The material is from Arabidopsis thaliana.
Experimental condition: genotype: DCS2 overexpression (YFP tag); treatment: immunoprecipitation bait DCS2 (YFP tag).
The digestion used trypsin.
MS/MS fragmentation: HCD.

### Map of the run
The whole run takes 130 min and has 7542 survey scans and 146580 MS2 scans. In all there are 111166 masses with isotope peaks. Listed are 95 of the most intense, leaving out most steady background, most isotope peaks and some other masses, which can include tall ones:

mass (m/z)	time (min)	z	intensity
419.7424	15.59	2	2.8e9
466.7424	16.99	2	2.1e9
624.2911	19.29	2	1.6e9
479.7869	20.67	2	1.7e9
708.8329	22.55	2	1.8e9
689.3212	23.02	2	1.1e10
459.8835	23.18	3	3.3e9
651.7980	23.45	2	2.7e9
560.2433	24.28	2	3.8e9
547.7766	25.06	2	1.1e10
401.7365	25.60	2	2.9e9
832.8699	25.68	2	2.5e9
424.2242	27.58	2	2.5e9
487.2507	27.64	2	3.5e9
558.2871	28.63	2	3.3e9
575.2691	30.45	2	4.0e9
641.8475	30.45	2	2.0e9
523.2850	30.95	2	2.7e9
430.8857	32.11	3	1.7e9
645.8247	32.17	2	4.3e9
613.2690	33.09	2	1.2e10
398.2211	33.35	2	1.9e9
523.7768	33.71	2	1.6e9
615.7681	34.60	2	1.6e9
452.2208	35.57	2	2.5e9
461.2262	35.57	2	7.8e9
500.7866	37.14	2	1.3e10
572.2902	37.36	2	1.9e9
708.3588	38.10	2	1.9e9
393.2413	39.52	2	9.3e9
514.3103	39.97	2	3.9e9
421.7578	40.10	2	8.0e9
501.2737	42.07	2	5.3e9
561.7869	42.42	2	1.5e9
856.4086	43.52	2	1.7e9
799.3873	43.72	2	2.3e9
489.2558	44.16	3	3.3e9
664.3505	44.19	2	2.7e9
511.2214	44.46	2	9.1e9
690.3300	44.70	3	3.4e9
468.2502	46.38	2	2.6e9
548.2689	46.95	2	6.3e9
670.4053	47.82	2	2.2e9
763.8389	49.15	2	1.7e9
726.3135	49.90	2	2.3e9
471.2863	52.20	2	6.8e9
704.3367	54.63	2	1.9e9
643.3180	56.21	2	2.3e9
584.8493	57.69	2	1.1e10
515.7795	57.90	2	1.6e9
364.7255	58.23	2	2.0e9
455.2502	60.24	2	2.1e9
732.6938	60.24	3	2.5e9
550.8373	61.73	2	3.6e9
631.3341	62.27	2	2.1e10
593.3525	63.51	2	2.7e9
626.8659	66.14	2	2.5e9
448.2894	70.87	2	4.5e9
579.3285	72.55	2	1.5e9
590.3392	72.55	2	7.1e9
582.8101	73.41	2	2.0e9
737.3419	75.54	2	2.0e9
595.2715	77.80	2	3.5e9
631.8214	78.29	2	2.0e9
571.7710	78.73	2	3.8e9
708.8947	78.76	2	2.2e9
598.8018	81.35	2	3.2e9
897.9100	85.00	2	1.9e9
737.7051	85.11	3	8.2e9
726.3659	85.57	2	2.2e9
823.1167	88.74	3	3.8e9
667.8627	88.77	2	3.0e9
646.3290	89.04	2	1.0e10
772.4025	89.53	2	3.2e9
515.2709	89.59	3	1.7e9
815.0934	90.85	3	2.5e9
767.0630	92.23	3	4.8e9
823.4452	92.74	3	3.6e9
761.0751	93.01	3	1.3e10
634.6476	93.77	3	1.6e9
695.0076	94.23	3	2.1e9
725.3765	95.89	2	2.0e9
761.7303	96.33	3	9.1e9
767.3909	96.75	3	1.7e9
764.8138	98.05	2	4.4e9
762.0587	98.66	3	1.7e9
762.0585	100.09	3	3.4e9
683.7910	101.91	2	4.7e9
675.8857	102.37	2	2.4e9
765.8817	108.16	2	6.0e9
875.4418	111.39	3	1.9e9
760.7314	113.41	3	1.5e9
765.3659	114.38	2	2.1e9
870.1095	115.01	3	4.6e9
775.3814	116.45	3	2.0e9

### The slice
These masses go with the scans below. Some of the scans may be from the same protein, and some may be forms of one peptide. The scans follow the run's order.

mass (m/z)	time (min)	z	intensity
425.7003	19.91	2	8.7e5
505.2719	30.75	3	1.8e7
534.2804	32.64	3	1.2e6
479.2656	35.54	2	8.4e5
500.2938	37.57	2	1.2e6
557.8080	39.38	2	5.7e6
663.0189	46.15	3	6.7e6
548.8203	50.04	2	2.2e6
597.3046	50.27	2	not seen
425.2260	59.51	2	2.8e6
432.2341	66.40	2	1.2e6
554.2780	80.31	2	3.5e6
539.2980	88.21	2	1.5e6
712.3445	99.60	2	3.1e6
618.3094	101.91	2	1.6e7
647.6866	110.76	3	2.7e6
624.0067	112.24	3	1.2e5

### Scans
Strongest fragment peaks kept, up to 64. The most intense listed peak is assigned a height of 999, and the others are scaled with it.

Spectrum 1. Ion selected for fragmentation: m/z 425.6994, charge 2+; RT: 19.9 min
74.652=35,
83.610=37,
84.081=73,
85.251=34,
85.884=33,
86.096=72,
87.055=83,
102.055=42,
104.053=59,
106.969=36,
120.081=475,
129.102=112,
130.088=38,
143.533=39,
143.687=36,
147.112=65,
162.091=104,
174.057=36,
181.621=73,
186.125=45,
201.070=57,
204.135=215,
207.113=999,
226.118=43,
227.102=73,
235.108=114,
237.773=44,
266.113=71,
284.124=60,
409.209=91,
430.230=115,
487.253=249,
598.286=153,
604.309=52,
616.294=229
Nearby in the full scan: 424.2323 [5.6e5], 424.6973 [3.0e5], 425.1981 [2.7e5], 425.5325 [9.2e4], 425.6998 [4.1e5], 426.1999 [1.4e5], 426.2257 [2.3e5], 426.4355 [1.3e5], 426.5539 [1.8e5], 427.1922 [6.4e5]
Ion assignments:
y1 147.112
y2 204.135
y4 430.230
y5 487.253
y6 616.294
b2 235.108
y1-H2O 129.102
y1-NH3 130.088
y2-H2O 186.125
y6-H2O 598.286
a2 207.113
internal PE 227.102
internal EGP-H2O 266.113
internal EGP 284.124
K-NH3 immonium 84.081
E immonium 102.055
F immonium 120.081
Hits:
  SFEGPEGK 99%

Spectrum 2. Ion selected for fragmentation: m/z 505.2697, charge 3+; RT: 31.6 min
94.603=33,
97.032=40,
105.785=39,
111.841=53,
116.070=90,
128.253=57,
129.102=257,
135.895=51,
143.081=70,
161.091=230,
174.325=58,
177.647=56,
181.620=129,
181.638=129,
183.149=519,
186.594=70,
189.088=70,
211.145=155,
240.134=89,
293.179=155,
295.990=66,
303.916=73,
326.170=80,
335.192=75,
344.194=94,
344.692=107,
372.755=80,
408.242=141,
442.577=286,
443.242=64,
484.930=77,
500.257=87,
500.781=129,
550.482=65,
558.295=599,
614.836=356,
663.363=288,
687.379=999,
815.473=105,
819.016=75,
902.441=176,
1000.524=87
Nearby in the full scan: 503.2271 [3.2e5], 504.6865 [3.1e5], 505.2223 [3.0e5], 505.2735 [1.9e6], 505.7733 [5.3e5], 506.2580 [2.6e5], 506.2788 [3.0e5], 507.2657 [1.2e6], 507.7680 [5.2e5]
Ion assignments:
y7 687.379
y7++ 344.194
y8 815.473
y8++ 408.242
y10++ 500.781
y11++ 558.295
y12++ 614.836
y13++ 663.363
y13+++ 442.577
b2 189.088
y7-H2O++ 335.192
a2 161.091
internal PI-CO 183.149
internal PI 211.145
internal PID 326.170
Hits:
  TSPIDGQKPGTSGLR 90%

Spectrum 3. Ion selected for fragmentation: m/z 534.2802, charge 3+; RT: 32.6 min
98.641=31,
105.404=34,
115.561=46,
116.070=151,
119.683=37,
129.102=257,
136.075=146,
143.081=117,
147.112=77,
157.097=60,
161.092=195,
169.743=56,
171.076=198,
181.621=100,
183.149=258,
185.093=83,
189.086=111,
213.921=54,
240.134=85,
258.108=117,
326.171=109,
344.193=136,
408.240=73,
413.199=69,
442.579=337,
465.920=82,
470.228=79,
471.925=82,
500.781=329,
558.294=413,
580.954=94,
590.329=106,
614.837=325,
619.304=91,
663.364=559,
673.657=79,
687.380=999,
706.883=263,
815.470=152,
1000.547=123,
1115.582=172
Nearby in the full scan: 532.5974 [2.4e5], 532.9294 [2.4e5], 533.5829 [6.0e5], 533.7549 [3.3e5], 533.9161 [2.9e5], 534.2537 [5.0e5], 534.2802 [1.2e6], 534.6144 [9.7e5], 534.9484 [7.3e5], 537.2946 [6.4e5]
Compared with scan 2, the neutral mass is about 87.03 Da heavier. The peaks in common include that scan's y7++, y8, y8++, y10++, y11++, y12++, y13++ and y13+++.
Ion assignments:
y6 590.329
y7 687.380
y7++ 344.193
y8 815.470
y8++ 408.240
y10 1000.547
y10++ 500.781
y11 1115.582
y11++ 558.294
y12++ 614.837
y13++ 663.364
y13+++ 442.579
y14++ 706.883
b2 189.086
b2-H2O 171.076
b3-H2O 258.108
a2 161.092
internal SP-CO 157.097
internal SP 185.093
internal PID 326.171
Hits:
  STSPIDGQKPGTSGLR 99%

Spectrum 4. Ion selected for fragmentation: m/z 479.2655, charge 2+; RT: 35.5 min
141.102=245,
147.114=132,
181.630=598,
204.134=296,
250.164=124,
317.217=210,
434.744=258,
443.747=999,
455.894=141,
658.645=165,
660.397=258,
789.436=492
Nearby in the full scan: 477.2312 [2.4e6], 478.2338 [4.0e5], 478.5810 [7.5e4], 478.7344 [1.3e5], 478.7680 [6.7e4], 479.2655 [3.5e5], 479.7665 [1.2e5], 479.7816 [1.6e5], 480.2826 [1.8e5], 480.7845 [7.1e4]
Ion assignments:
y1 147.114
y2 204.134
y3 317.217
y6 660.397
y7 789.436
y8++ 443.747
y8-H2O++ 434.744
a2 141.102
Hits:
  APETELIGK 99%

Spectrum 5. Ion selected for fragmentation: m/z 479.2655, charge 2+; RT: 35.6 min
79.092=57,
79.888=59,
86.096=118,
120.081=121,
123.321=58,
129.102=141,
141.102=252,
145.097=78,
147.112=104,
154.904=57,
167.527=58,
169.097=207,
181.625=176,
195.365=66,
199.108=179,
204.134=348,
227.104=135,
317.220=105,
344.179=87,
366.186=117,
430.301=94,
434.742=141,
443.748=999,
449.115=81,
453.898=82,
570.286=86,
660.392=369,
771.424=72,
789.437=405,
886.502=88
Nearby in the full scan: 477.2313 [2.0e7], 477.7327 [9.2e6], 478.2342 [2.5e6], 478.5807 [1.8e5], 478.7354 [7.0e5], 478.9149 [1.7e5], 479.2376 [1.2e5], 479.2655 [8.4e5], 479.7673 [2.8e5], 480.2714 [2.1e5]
Same precursor as scan 4 and at about the same time. Recurring here: that scan's y1, y2, y3, y6, y7 and y8++.
Ion assignments:
y1 147.112
y2 204.134
y3 317.220
y4 430.301
y6 660.392
y7 789.437
y8++ 443.748
b2 169.097
y1-H2O 129.102
y7-H2O 771.424
y8-H2O++ 434.742
a2 141.102
internal PE-CO 199.108
internal PE 227.104
internal TEL 344.179
L/I immonium 86.096
Hits:
  APETELIGK 99%

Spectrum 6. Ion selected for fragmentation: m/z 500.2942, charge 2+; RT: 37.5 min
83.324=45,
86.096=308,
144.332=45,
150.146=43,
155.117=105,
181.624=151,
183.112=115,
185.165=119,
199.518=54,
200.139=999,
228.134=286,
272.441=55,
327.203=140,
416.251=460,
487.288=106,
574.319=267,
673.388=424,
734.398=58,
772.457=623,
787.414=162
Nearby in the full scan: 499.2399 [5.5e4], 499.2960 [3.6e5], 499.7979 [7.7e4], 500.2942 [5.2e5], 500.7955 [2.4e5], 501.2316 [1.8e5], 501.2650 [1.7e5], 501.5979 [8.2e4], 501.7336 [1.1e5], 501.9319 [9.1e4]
Ion assignments:
y4 416.251
y5 487.288
y6 574.319
y7 673.388
y8 772.457
b2 228.134
b3 327.203
a2 200.139
L/I immonium 86.096
Hits:
  NIVVSAPTAK 99%

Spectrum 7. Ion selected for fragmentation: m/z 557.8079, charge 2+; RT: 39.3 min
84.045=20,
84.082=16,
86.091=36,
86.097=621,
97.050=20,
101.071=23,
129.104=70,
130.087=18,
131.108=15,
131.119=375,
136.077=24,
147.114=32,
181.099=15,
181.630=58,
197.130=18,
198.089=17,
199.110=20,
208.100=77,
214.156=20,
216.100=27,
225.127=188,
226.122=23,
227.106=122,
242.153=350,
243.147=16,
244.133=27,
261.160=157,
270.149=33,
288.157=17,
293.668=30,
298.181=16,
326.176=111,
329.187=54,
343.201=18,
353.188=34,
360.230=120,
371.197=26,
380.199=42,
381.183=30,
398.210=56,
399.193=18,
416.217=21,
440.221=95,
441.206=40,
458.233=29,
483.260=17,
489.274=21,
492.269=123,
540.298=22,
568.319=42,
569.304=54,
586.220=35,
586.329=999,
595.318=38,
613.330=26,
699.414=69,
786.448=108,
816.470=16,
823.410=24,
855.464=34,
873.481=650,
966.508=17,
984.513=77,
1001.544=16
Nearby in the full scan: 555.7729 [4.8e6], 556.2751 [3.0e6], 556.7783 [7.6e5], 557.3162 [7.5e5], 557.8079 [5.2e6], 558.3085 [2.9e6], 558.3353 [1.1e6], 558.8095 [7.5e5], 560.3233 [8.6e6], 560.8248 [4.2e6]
Ion assignments:
y1 147.114
y2 261.160
y3 360.230
y4 489.274
y5 586.329
y5++ 293.668
y6 699.414
y7 786.448
y8 873.481
y9 1001.544
b2 242.153
b3 329.187
b4 416.217
y1-H2O 129.104
y1-NH3 130.087
y2-H2O 243.147
y2-NH3 244.133
y3-NH3 343.201
y5-H2O 568.319
y5-NH3 569.304
y8-H2O 855.464
y9-NH3 984.513
y9-H2O++ 492.269
b2-NH3 225.127
b4-H2O 398.210
b4-NH3 399.193
a2 214.156
internal QS-H2O 198.089
internal PE-CO 199.110
internal QS 216.100
internal PE 227.106
internal SSI-H2O 270.149
internal SSI 288.157
internal SIP 298.181
internal PEV 326.176
internal PEVN 440.221
E-H2O immonium 84.045
K-NH3 immonium 84.082
L/I immonium 86.097
Q immonium 101.071
Hits:
  LQSSIPEVNK 50%
  LQSSLPEVNK 50%
These differ only by I and L, which have the same mass.

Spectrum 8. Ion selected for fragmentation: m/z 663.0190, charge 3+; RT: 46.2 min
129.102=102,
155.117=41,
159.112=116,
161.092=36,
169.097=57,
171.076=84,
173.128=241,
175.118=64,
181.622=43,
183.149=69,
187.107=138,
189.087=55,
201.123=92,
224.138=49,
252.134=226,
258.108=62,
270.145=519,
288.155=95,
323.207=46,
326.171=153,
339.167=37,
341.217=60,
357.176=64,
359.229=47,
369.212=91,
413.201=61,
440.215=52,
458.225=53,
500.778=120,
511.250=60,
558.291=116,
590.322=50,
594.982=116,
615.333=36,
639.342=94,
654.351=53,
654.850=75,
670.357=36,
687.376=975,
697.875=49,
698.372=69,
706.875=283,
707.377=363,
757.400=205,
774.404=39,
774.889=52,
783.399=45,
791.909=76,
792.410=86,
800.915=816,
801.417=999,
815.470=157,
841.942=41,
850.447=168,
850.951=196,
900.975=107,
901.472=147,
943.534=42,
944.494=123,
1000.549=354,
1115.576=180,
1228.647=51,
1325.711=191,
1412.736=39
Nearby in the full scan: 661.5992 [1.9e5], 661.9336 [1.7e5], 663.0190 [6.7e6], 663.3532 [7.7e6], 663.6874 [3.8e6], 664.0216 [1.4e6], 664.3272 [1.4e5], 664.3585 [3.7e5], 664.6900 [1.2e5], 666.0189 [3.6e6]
Against scan 3, the neutral mass is about 386.22 Da heavier. The peaks in common include that scan's y6, y7, y8, y10, y10++, y11, y11++ and y14++.
Ion assignments:
y1 175.118
y6 590.322
y7 687.376
y8 815.470
y9 943.534
y10 1000.549
y10++ 500.778
y11 1115.576
y11++ 558.291
y13 1325.711
y14 1412.736
y14++ 706.875
y15++ 757.400
y16++ 800.915
y17++ 850.447
y18++ 900.975
y19++ 944.494
b2 187.107
b3 288.155
y13-H2O++ 654.351
y13-NH3++ 654.850
y14-H2O++ 697.875
y16-H2O++ 791.909
y17-NH3++ 841.942
b2-H2O 169.097
b3-H2O 270.145
b4-H2O 369.212
a2 159.112
internal ST-CO 161.092
internal ST-H2O 171.076
internal TV-CO 173.128
internal ST 189.087
internal TV 201.123
internal PID 326.171
internal SPID 413.201
internal PIDGQ 511.250
internal PIDGQK 639.342
y14-H2O++ iso1 698.372
y14++ iso1 707.377
y16-H2O++ iso1 792.410
y16++ iso1 801.417
y17++ iso1 850.951
y18++ iso1 901.472
Hits:
  VSTVSTSPIDGQKPGTSGLR 99%

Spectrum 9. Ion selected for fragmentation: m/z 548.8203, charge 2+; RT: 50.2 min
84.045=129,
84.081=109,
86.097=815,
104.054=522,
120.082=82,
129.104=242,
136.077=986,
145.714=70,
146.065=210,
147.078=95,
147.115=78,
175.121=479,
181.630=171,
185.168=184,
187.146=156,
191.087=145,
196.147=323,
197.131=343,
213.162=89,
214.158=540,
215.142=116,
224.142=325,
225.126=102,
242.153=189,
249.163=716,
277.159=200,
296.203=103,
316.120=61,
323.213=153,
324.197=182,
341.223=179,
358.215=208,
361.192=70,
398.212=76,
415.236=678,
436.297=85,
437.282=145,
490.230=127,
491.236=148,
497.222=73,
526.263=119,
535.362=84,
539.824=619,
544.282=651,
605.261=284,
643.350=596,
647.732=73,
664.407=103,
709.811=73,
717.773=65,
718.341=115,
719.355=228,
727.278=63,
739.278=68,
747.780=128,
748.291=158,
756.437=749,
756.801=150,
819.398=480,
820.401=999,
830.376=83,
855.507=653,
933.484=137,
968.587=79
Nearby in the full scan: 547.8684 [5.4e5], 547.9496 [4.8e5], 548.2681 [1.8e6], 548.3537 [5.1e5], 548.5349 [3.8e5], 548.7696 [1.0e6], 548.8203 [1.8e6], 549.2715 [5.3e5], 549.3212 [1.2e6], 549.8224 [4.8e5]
Ion assignments:
y1 147.115
y3 358.215
y4 415.236
y5 544.282
y6 643.350
y7 756.437
y8 855.507
y9 968.587
b2 242.153
b3 341.223
y1-H2O 129.104
y4-NH3 398.212
b2-H2O 224.142
b2-NH3 225.126
b3-H2O 323.213
b3-NH3 324.197
b4-H2O 436.297
b4-NH3 437.282
b6-H2O 664.407
a2 214.158
parent-H2O++ 539.824
internal LV-CO 185.168
internal LV 213.162
E-H2O immonium 84.045
K-NH3 immonium 84.081
L/I immonium 86.097
Hits:
  QLVLVEGPNK 99%

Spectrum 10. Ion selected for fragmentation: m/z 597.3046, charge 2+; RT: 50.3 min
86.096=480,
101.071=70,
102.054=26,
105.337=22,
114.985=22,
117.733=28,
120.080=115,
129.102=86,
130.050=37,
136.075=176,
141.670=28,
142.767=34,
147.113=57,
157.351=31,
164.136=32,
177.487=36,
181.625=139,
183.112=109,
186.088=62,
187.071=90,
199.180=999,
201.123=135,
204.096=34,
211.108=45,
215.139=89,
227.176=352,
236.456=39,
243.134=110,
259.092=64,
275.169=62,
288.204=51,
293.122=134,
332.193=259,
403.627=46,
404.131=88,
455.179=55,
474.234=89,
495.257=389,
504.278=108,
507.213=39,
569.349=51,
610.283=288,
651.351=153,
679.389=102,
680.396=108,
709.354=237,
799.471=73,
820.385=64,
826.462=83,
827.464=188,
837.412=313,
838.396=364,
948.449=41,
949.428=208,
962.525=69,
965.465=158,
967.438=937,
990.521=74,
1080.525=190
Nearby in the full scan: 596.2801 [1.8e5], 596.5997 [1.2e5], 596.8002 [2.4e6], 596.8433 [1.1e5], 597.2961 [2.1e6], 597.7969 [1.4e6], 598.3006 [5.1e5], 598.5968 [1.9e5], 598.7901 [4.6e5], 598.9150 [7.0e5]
Ion assignments:
y1 147.113
y2 275.169
y3 332.193
y4 495.257
y5 610.283
y6 709.354
y7 838.396
y8 967.438
y9 1080.525
b2 227.176
y1-H2O 129.102
y7-H2O 820.385
y8-H2O 949.428
a2 199.180
internal GQ 186.088
internal LE-CO 215.139
internal LE 243.134
internal EE 259.092
internal EVDY 507.213
L/I immonium 86.096
Q immonium 101.071
E immonium 102.054
Y immonium 136.075
Hits:
  LLEEVDYGQK 99%

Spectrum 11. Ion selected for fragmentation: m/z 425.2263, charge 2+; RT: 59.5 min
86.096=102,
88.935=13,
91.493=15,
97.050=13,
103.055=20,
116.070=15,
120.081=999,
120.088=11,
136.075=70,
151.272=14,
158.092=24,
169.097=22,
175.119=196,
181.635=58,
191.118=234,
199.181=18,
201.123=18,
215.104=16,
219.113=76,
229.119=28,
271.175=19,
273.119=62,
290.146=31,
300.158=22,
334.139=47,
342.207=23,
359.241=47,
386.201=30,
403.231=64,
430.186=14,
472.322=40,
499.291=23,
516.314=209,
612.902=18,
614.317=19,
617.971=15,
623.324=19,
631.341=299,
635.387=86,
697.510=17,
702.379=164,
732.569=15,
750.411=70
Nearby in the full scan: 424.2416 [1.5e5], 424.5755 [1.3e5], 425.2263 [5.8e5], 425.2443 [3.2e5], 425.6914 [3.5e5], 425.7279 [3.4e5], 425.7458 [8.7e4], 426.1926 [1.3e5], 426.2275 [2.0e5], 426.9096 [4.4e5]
Ion assignments:
y1 175.119
y2 290.146
y3 403.231
y4 516.314
y5 631.341
y6 702.379
b2 219.113
b3 334.139
y1-NH3 158.092
y2-NH3 273.119
y3-NH3 386.201
y4-NH3 499.291
y5-NH3 614.317
a2 191.118
internal DL-CO 201.123
internal DL 229.119
internal ADL 300.158
L/I immonium 86.096
F immonium 120.081
Hits:
  FADLLDR 95%

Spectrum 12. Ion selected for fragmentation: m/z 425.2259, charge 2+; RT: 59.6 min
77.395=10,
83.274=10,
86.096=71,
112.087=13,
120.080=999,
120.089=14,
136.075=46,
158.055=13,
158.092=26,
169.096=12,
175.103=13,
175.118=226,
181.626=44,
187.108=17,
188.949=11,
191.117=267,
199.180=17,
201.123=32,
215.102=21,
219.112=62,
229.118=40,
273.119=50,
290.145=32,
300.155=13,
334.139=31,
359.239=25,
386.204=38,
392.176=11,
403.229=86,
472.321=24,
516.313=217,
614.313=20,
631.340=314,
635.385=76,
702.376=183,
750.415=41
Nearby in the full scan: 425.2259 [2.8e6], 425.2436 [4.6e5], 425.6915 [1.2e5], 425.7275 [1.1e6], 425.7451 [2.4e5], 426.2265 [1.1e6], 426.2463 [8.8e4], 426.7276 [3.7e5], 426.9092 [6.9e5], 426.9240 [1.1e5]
Same precursor as scan 11 and at about the same time. Shared peaks include scan 11's b2, b3, y1, y2, y3, y4, y5 and y6.
Ion assignments:
y1 175.118
y2 290.145
y3 403.229
y4 516.313
y5 631.340
y6 702.376
b2 219.112
b3 334.139
y1-NH3 158.092
y2-NH3 273.119
y3-NH3 386.204
y5-NH3 614.313
a2 191.117
internal DL-CO 201.123
internal DL 229.118
internal ADL 300.155
L/I immonium 86.096
R-NH3 immonium 112.087
F immonium 120.080
Hits:
  FADLLDR 95%

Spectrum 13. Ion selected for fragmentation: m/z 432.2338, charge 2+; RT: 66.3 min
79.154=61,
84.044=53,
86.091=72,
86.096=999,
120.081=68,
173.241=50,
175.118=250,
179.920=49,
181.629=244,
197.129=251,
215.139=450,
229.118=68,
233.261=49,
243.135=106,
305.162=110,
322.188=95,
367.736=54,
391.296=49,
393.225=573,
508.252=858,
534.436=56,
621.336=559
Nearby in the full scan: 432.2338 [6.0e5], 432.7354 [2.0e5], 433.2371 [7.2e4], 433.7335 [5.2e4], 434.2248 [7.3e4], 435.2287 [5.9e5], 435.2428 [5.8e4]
Ion assignments:
y1 175.118
y2 322.188
y3 393.225
y4 508.252
y5 621.336
b2 243.135
y2-NH3 305.162
a2 215.139
internal ID 229.118
E-H2O immonium 84.044
L/I immonium 86.096
F immonium 120.081
Hits:
  ELIDAFR 99%

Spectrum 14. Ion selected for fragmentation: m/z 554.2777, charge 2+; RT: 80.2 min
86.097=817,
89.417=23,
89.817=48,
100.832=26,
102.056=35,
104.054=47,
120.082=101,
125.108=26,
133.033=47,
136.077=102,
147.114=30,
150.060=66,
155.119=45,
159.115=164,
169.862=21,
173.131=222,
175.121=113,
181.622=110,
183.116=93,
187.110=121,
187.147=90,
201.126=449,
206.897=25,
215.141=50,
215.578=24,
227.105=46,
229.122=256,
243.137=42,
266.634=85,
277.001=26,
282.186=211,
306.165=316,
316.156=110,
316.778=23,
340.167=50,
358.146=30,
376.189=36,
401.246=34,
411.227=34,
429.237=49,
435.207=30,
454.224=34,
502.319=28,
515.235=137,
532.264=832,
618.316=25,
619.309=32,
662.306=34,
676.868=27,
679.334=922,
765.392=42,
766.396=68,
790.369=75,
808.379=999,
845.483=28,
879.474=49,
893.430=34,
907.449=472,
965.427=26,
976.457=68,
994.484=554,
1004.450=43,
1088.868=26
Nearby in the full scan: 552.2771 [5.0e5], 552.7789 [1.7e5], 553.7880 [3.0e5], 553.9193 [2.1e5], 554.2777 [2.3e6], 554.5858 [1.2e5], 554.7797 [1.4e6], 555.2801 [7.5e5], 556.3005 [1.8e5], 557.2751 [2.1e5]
Ion assignments:
y1 175.121
y2 306.165
y3 435.207
y4 532.264
y4++ 266.634
y5 679.334
y5++ 340.167
y6 808.379
y7 907.449
y7++ 454.224
y8 994.484
b2 201.126
b4 429.237
y4-NH3 515.235
y5-NH3 662.306
y6-H2O 790.369
b2-H2O 183.116
b3-H2O 282.186
b4-H2O 411.227
a2 173.131
a4 401.246
internal SV-CO 159.115
internal SV 187.110
internal PE 227.105
internal VE 229.122
internal SVE 316.156
internal PEM 358.146
internal VEF 376.189
L/I immonium 86.097
E immonium 102.056
M immonium 104.054
F immonium 120.082
Hits:
  LSVEFPEMR 99%

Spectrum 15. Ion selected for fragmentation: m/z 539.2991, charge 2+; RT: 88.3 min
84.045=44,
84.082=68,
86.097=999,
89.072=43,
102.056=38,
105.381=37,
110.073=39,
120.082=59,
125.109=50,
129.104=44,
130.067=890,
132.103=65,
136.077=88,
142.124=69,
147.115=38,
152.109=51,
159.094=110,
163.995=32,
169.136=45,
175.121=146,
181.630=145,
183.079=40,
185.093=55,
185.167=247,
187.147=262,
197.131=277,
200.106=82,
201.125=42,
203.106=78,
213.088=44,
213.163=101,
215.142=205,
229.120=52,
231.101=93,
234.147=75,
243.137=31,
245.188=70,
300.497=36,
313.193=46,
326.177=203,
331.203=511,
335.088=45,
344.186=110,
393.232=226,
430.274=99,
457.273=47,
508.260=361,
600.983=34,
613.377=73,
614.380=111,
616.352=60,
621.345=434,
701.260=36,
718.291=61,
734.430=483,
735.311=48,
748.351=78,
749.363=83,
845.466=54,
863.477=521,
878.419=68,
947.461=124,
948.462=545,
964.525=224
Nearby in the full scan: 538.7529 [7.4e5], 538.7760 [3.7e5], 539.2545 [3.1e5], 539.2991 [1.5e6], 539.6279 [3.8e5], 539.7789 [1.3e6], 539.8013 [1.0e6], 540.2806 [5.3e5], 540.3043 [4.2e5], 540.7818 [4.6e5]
Relative to scan 13, this peptide measures about 214.13 Da heavier. Recurring here: scan 13's y1, y3, y4 and y5. Moved by the same mass: scan 13's b2 to 457.273 (b4 here).
Ion assignments:
y1 175.121
y3 393.232
y4 508.260
y5 621.345
y6 734.430
y7 863.477
y8 964.525
b2 215.142
b3 344.186
b4 457.273
y7-H2O 845.466
b2-H2O 197.131
b3-H2O 326.177
a2 187.147
internal ID-CO 201.125
internal TE-CO 203.106
internal ID 229.120
internal TE 231.101
internal EL 243.137
E-H2O immonium 84.045
L/I immonium 86.097
E immonium 102.056
F immonium 120.082
Hits:
  LTELIDAFR 99%

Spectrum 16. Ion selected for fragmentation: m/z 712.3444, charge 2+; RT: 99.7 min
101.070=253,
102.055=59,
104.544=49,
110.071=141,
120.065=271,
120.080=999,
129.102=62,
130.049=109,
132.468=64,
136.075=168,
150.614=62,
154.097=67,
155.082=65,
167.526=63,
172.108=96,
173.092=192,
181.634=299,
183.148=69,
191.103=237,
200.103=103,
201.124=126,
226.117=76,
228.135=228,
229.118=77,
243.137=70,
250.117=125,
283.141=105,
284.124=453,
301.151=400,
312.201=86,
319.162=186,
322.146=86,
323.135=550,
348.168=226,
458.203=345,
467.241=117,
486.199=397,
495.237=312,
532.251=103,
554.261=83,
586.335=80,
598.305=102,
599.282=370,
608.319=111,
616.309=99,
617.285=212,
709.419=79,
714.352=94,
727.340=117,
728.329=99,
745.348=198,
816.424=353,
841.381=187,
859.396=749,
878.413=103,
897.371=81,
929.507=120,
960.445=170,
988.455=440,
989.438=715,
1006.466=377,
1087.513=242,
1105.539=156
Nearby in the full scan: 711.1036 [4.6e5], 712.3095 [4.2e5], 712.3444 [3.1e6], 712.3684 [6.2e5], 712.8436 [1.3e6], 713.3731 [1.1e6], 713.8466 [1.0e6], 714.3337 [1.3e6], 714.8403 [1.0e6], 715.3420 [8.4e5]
Ion assignments:
y1 120.065
y2 191.103
y3 319.162
b2 226.117
b5 616.309
b6 745.348
b7 859.396
b8 1006.466
b9 1105.539
y1-H2O 102.055
y2-H2O 173.092
y3-H2O 301.151
b3-H2O 322.146
b3-NH3 323.135
b4-NH3 486.199
b5-H2O 598.305
b5-NH3 599.282
b6-H2O 727.340
b6-NH3 728.329
b7-H2O 841.381
b8-H2O 988.455
b8-NH3 989.438
b9-H2O 1087.513
a1 101.070
internal QA-CO 172.108
internal QA 200.103
internal VQ 228.135
F immonium 120.080
Y immonium 136.075
Hits:
  QPNYLENFVQAT 99%

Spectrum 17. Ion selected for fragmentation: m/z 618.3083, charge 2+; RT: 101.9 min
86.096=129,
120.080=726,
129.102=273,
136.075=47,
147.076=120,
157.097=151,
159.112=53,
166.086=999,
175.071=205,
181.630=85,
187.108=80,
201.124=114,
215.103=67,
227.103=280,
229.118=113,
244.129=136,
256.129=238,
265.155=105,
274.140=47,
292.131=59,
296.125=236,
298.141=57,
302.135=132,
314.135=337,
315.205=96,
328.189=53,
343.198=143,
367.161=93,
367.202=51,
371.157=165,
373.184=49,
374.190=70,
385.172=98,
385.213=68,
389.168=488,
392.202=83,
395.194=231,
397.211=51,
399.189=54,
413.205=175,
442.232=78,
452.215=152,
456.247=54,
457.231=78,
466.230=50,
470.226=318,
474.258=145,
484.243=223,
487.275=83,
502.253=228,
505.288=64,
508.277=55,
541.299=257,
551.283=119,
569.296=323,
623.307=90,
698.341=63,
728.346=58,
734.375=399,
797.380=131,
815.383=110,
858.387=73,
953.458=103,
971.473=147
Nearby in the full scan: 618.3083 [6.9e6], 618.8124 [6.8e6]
Ion assignments:
y1 166.086
y2 265.155
y5 508.277
y7 734.375
b2 175.071
b3 274.140
b4 389.168
b5 502.253
b7 728.346
b8 815.383
b10 971.473
b3-H2O 256.129
b4-H2O 371.157
b5-H2O 484.243
b8-H2O 797.380
b10-H2O 953.458
a2 147.076
a5 474.258
internal VG-CO 129.102
internal VG 157.097
internal SV-CO 159.112
internal SV 187.108
internal DL-CO 201.124
internal VD 215.103
internal PE 227.103
internal DL 229.118
internal SVG 244.129
internal PES-H2O 296.125
internal SVD 302.135
internal PES 314.135
internal VDL 328.189
internal SVGV 343.198
internal PESV 413.205
internal PESVG 470.226
internal PESVGV 569.296
L/I immonium 86.096
F immonium 120.080
Hits:
  SSVDLPESVGVF 99%

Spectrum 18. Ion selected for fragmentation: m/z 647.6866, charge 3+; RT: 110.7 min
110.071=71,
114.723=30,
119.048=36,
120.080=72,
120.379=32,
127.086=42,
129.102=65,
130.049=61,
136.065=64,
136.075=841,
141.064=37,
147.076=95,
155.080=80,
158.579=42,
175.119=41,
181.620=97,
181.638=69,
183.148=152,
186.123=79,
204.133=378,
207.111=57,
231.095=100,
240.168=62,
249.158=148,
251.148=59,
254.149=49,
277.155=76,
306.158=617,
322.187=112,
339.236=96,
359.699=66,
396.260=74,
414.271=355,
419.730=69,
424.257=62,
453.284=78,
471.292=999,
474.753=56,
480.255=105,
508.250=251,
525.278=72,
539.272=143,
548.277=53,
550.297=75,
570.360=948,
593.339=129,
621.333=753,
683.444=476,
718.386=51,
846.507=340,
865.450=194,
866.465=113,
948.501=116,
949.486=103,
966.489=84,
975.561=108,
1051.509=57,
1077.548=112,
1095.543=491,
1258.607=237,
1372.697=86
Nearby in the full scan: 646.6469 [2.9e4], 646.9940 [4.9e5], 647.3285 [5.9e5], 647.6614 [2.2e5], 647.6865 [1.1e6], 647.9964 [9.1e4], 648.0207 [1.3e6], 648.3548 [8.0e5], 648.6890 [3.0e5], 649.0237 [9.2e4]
Ion assignments:
y2 204.133
y4 414.271
y5 471.292
y6 570.360
y7 683.444
y8 846.507
b5 508.250
b6 621.333
b7 718.386
b7++ 359.699
b8 865.450
b10 1095.543
b10++ 548.277
b11 1258.607
y1-H2O 129.102
y2-H2O 186.123
y4-H2O 396.260
b9-H2O++ 474.753
b10-H2O++ 539.272
a5 480.255
a6 593.339
internal GP-CO 127.086
internal GP 155.080
internal TE 231.095
internal YL-CO 249.158
internal HL 251.148
internal VGP 254.149
internal YL 277.155
internal LAH 322.187
H immonium 110.071
F immonium 120.080
Y immonium 136.075
Hits:
  ADLAHLPFTEYLVGPIGK 99%

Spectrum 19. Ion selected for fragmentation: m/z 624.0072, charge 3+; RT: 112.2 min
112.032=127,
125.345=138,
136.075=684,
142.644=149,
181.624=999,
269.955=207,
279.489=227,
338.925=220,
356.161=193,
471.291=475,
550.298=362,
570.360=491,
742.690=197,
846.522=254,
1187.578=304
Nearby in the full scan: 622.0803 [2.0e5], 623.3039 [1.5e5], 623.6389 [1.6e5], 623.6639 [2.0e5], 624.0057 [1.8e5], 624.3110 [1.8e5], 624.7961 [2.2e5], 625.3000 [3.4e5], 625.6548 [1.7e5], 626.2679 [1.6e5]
Against scan 18, the neutral mass is about 71.04 Da lighter. The peaks in common include scan 18's y5, y6 and y8. Moved by the same mass: scan 18's b6 to 550.298 (b5 here), b11 to 1187.578 (b10 here).
Ion assignments:
y5 471.291
y6 570.360
y8 846.522
b5 550.298
b10 1187.578
Y immonium 136.075
Hits:
  DLAHLPFTEYLVGPIGK 90%

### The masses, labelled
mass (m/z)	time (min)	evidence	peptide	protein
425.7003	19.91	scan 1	SFEGPEGK	At1g23190 (or a close relative)
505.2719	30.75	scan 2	TSPIDGQKPGTSGLR	At1g23190 (or a close relative)
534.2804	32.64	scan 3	STSPIDGQKPGTSGLR	At1g23190 (or a close relative)
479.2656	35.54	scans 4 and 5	APETELIGK	At4g36390
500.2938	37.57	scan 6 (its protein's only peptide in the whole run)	NIVVSAPTAK	LOG8 (rests on one peptide)
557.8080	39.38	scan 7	LQSSIPEVNK (I or L uncertain)	At1g23190 (or a close relative)
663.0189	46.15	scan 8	VSTVSTSPIDGQKPGTSGLR	At1g23190
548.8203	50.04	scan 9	QLVLVEGPNK	At4g36390
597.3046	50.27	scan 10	LLEEVDYGQK	At4g36390
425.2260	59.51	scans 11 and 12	FADLLDR	At4g36390 (or a close relative)
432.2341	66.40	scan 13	ELIDAFR	At4g36390
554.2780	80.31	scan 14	LSVEFPEMR	At4g36390
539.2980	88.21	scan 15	LTELIDAFR	At4g36390
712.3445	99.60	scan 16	QPNYLENFVQAT	At1g23190 (or a close relative)
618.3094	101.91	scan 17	SSVDLPESVGVF	PAP3
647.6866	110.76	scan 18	ADLAHLPFTEYLVGPIGK	GSTF10
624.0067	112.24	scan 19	DLAHLPFTEYLVGPIGK	GSTF10

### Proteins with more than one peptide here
- Scans 1, 2, 3, 7, 8 and 16: 6 peptides of Probable phosphoglucomutase, cytoplasmic 1 (At1g23190, O49299). These scans cover residues 5-24, 32-43, 181-188 and 468-477 of its 583 residues. 5 of the peptides could also come from a close relative.
- Scans 4, 5, 9, 10, 11, 12, 13, 14 and 15: 7 peptides of CDK5RAP1-like protein (At4g36390, Q8H0V1). These scans cover residues 252-261, 377-392, 522-530, 545-554 and 556-564 of its 640 residues. 1 of the peptides could also come from a close relative.
- Scans 18 and 19: 2 peptides of Glutathione S-transferase F10 (GSTF10, P42761). These scans cover residues 164-181 of its 215 residues.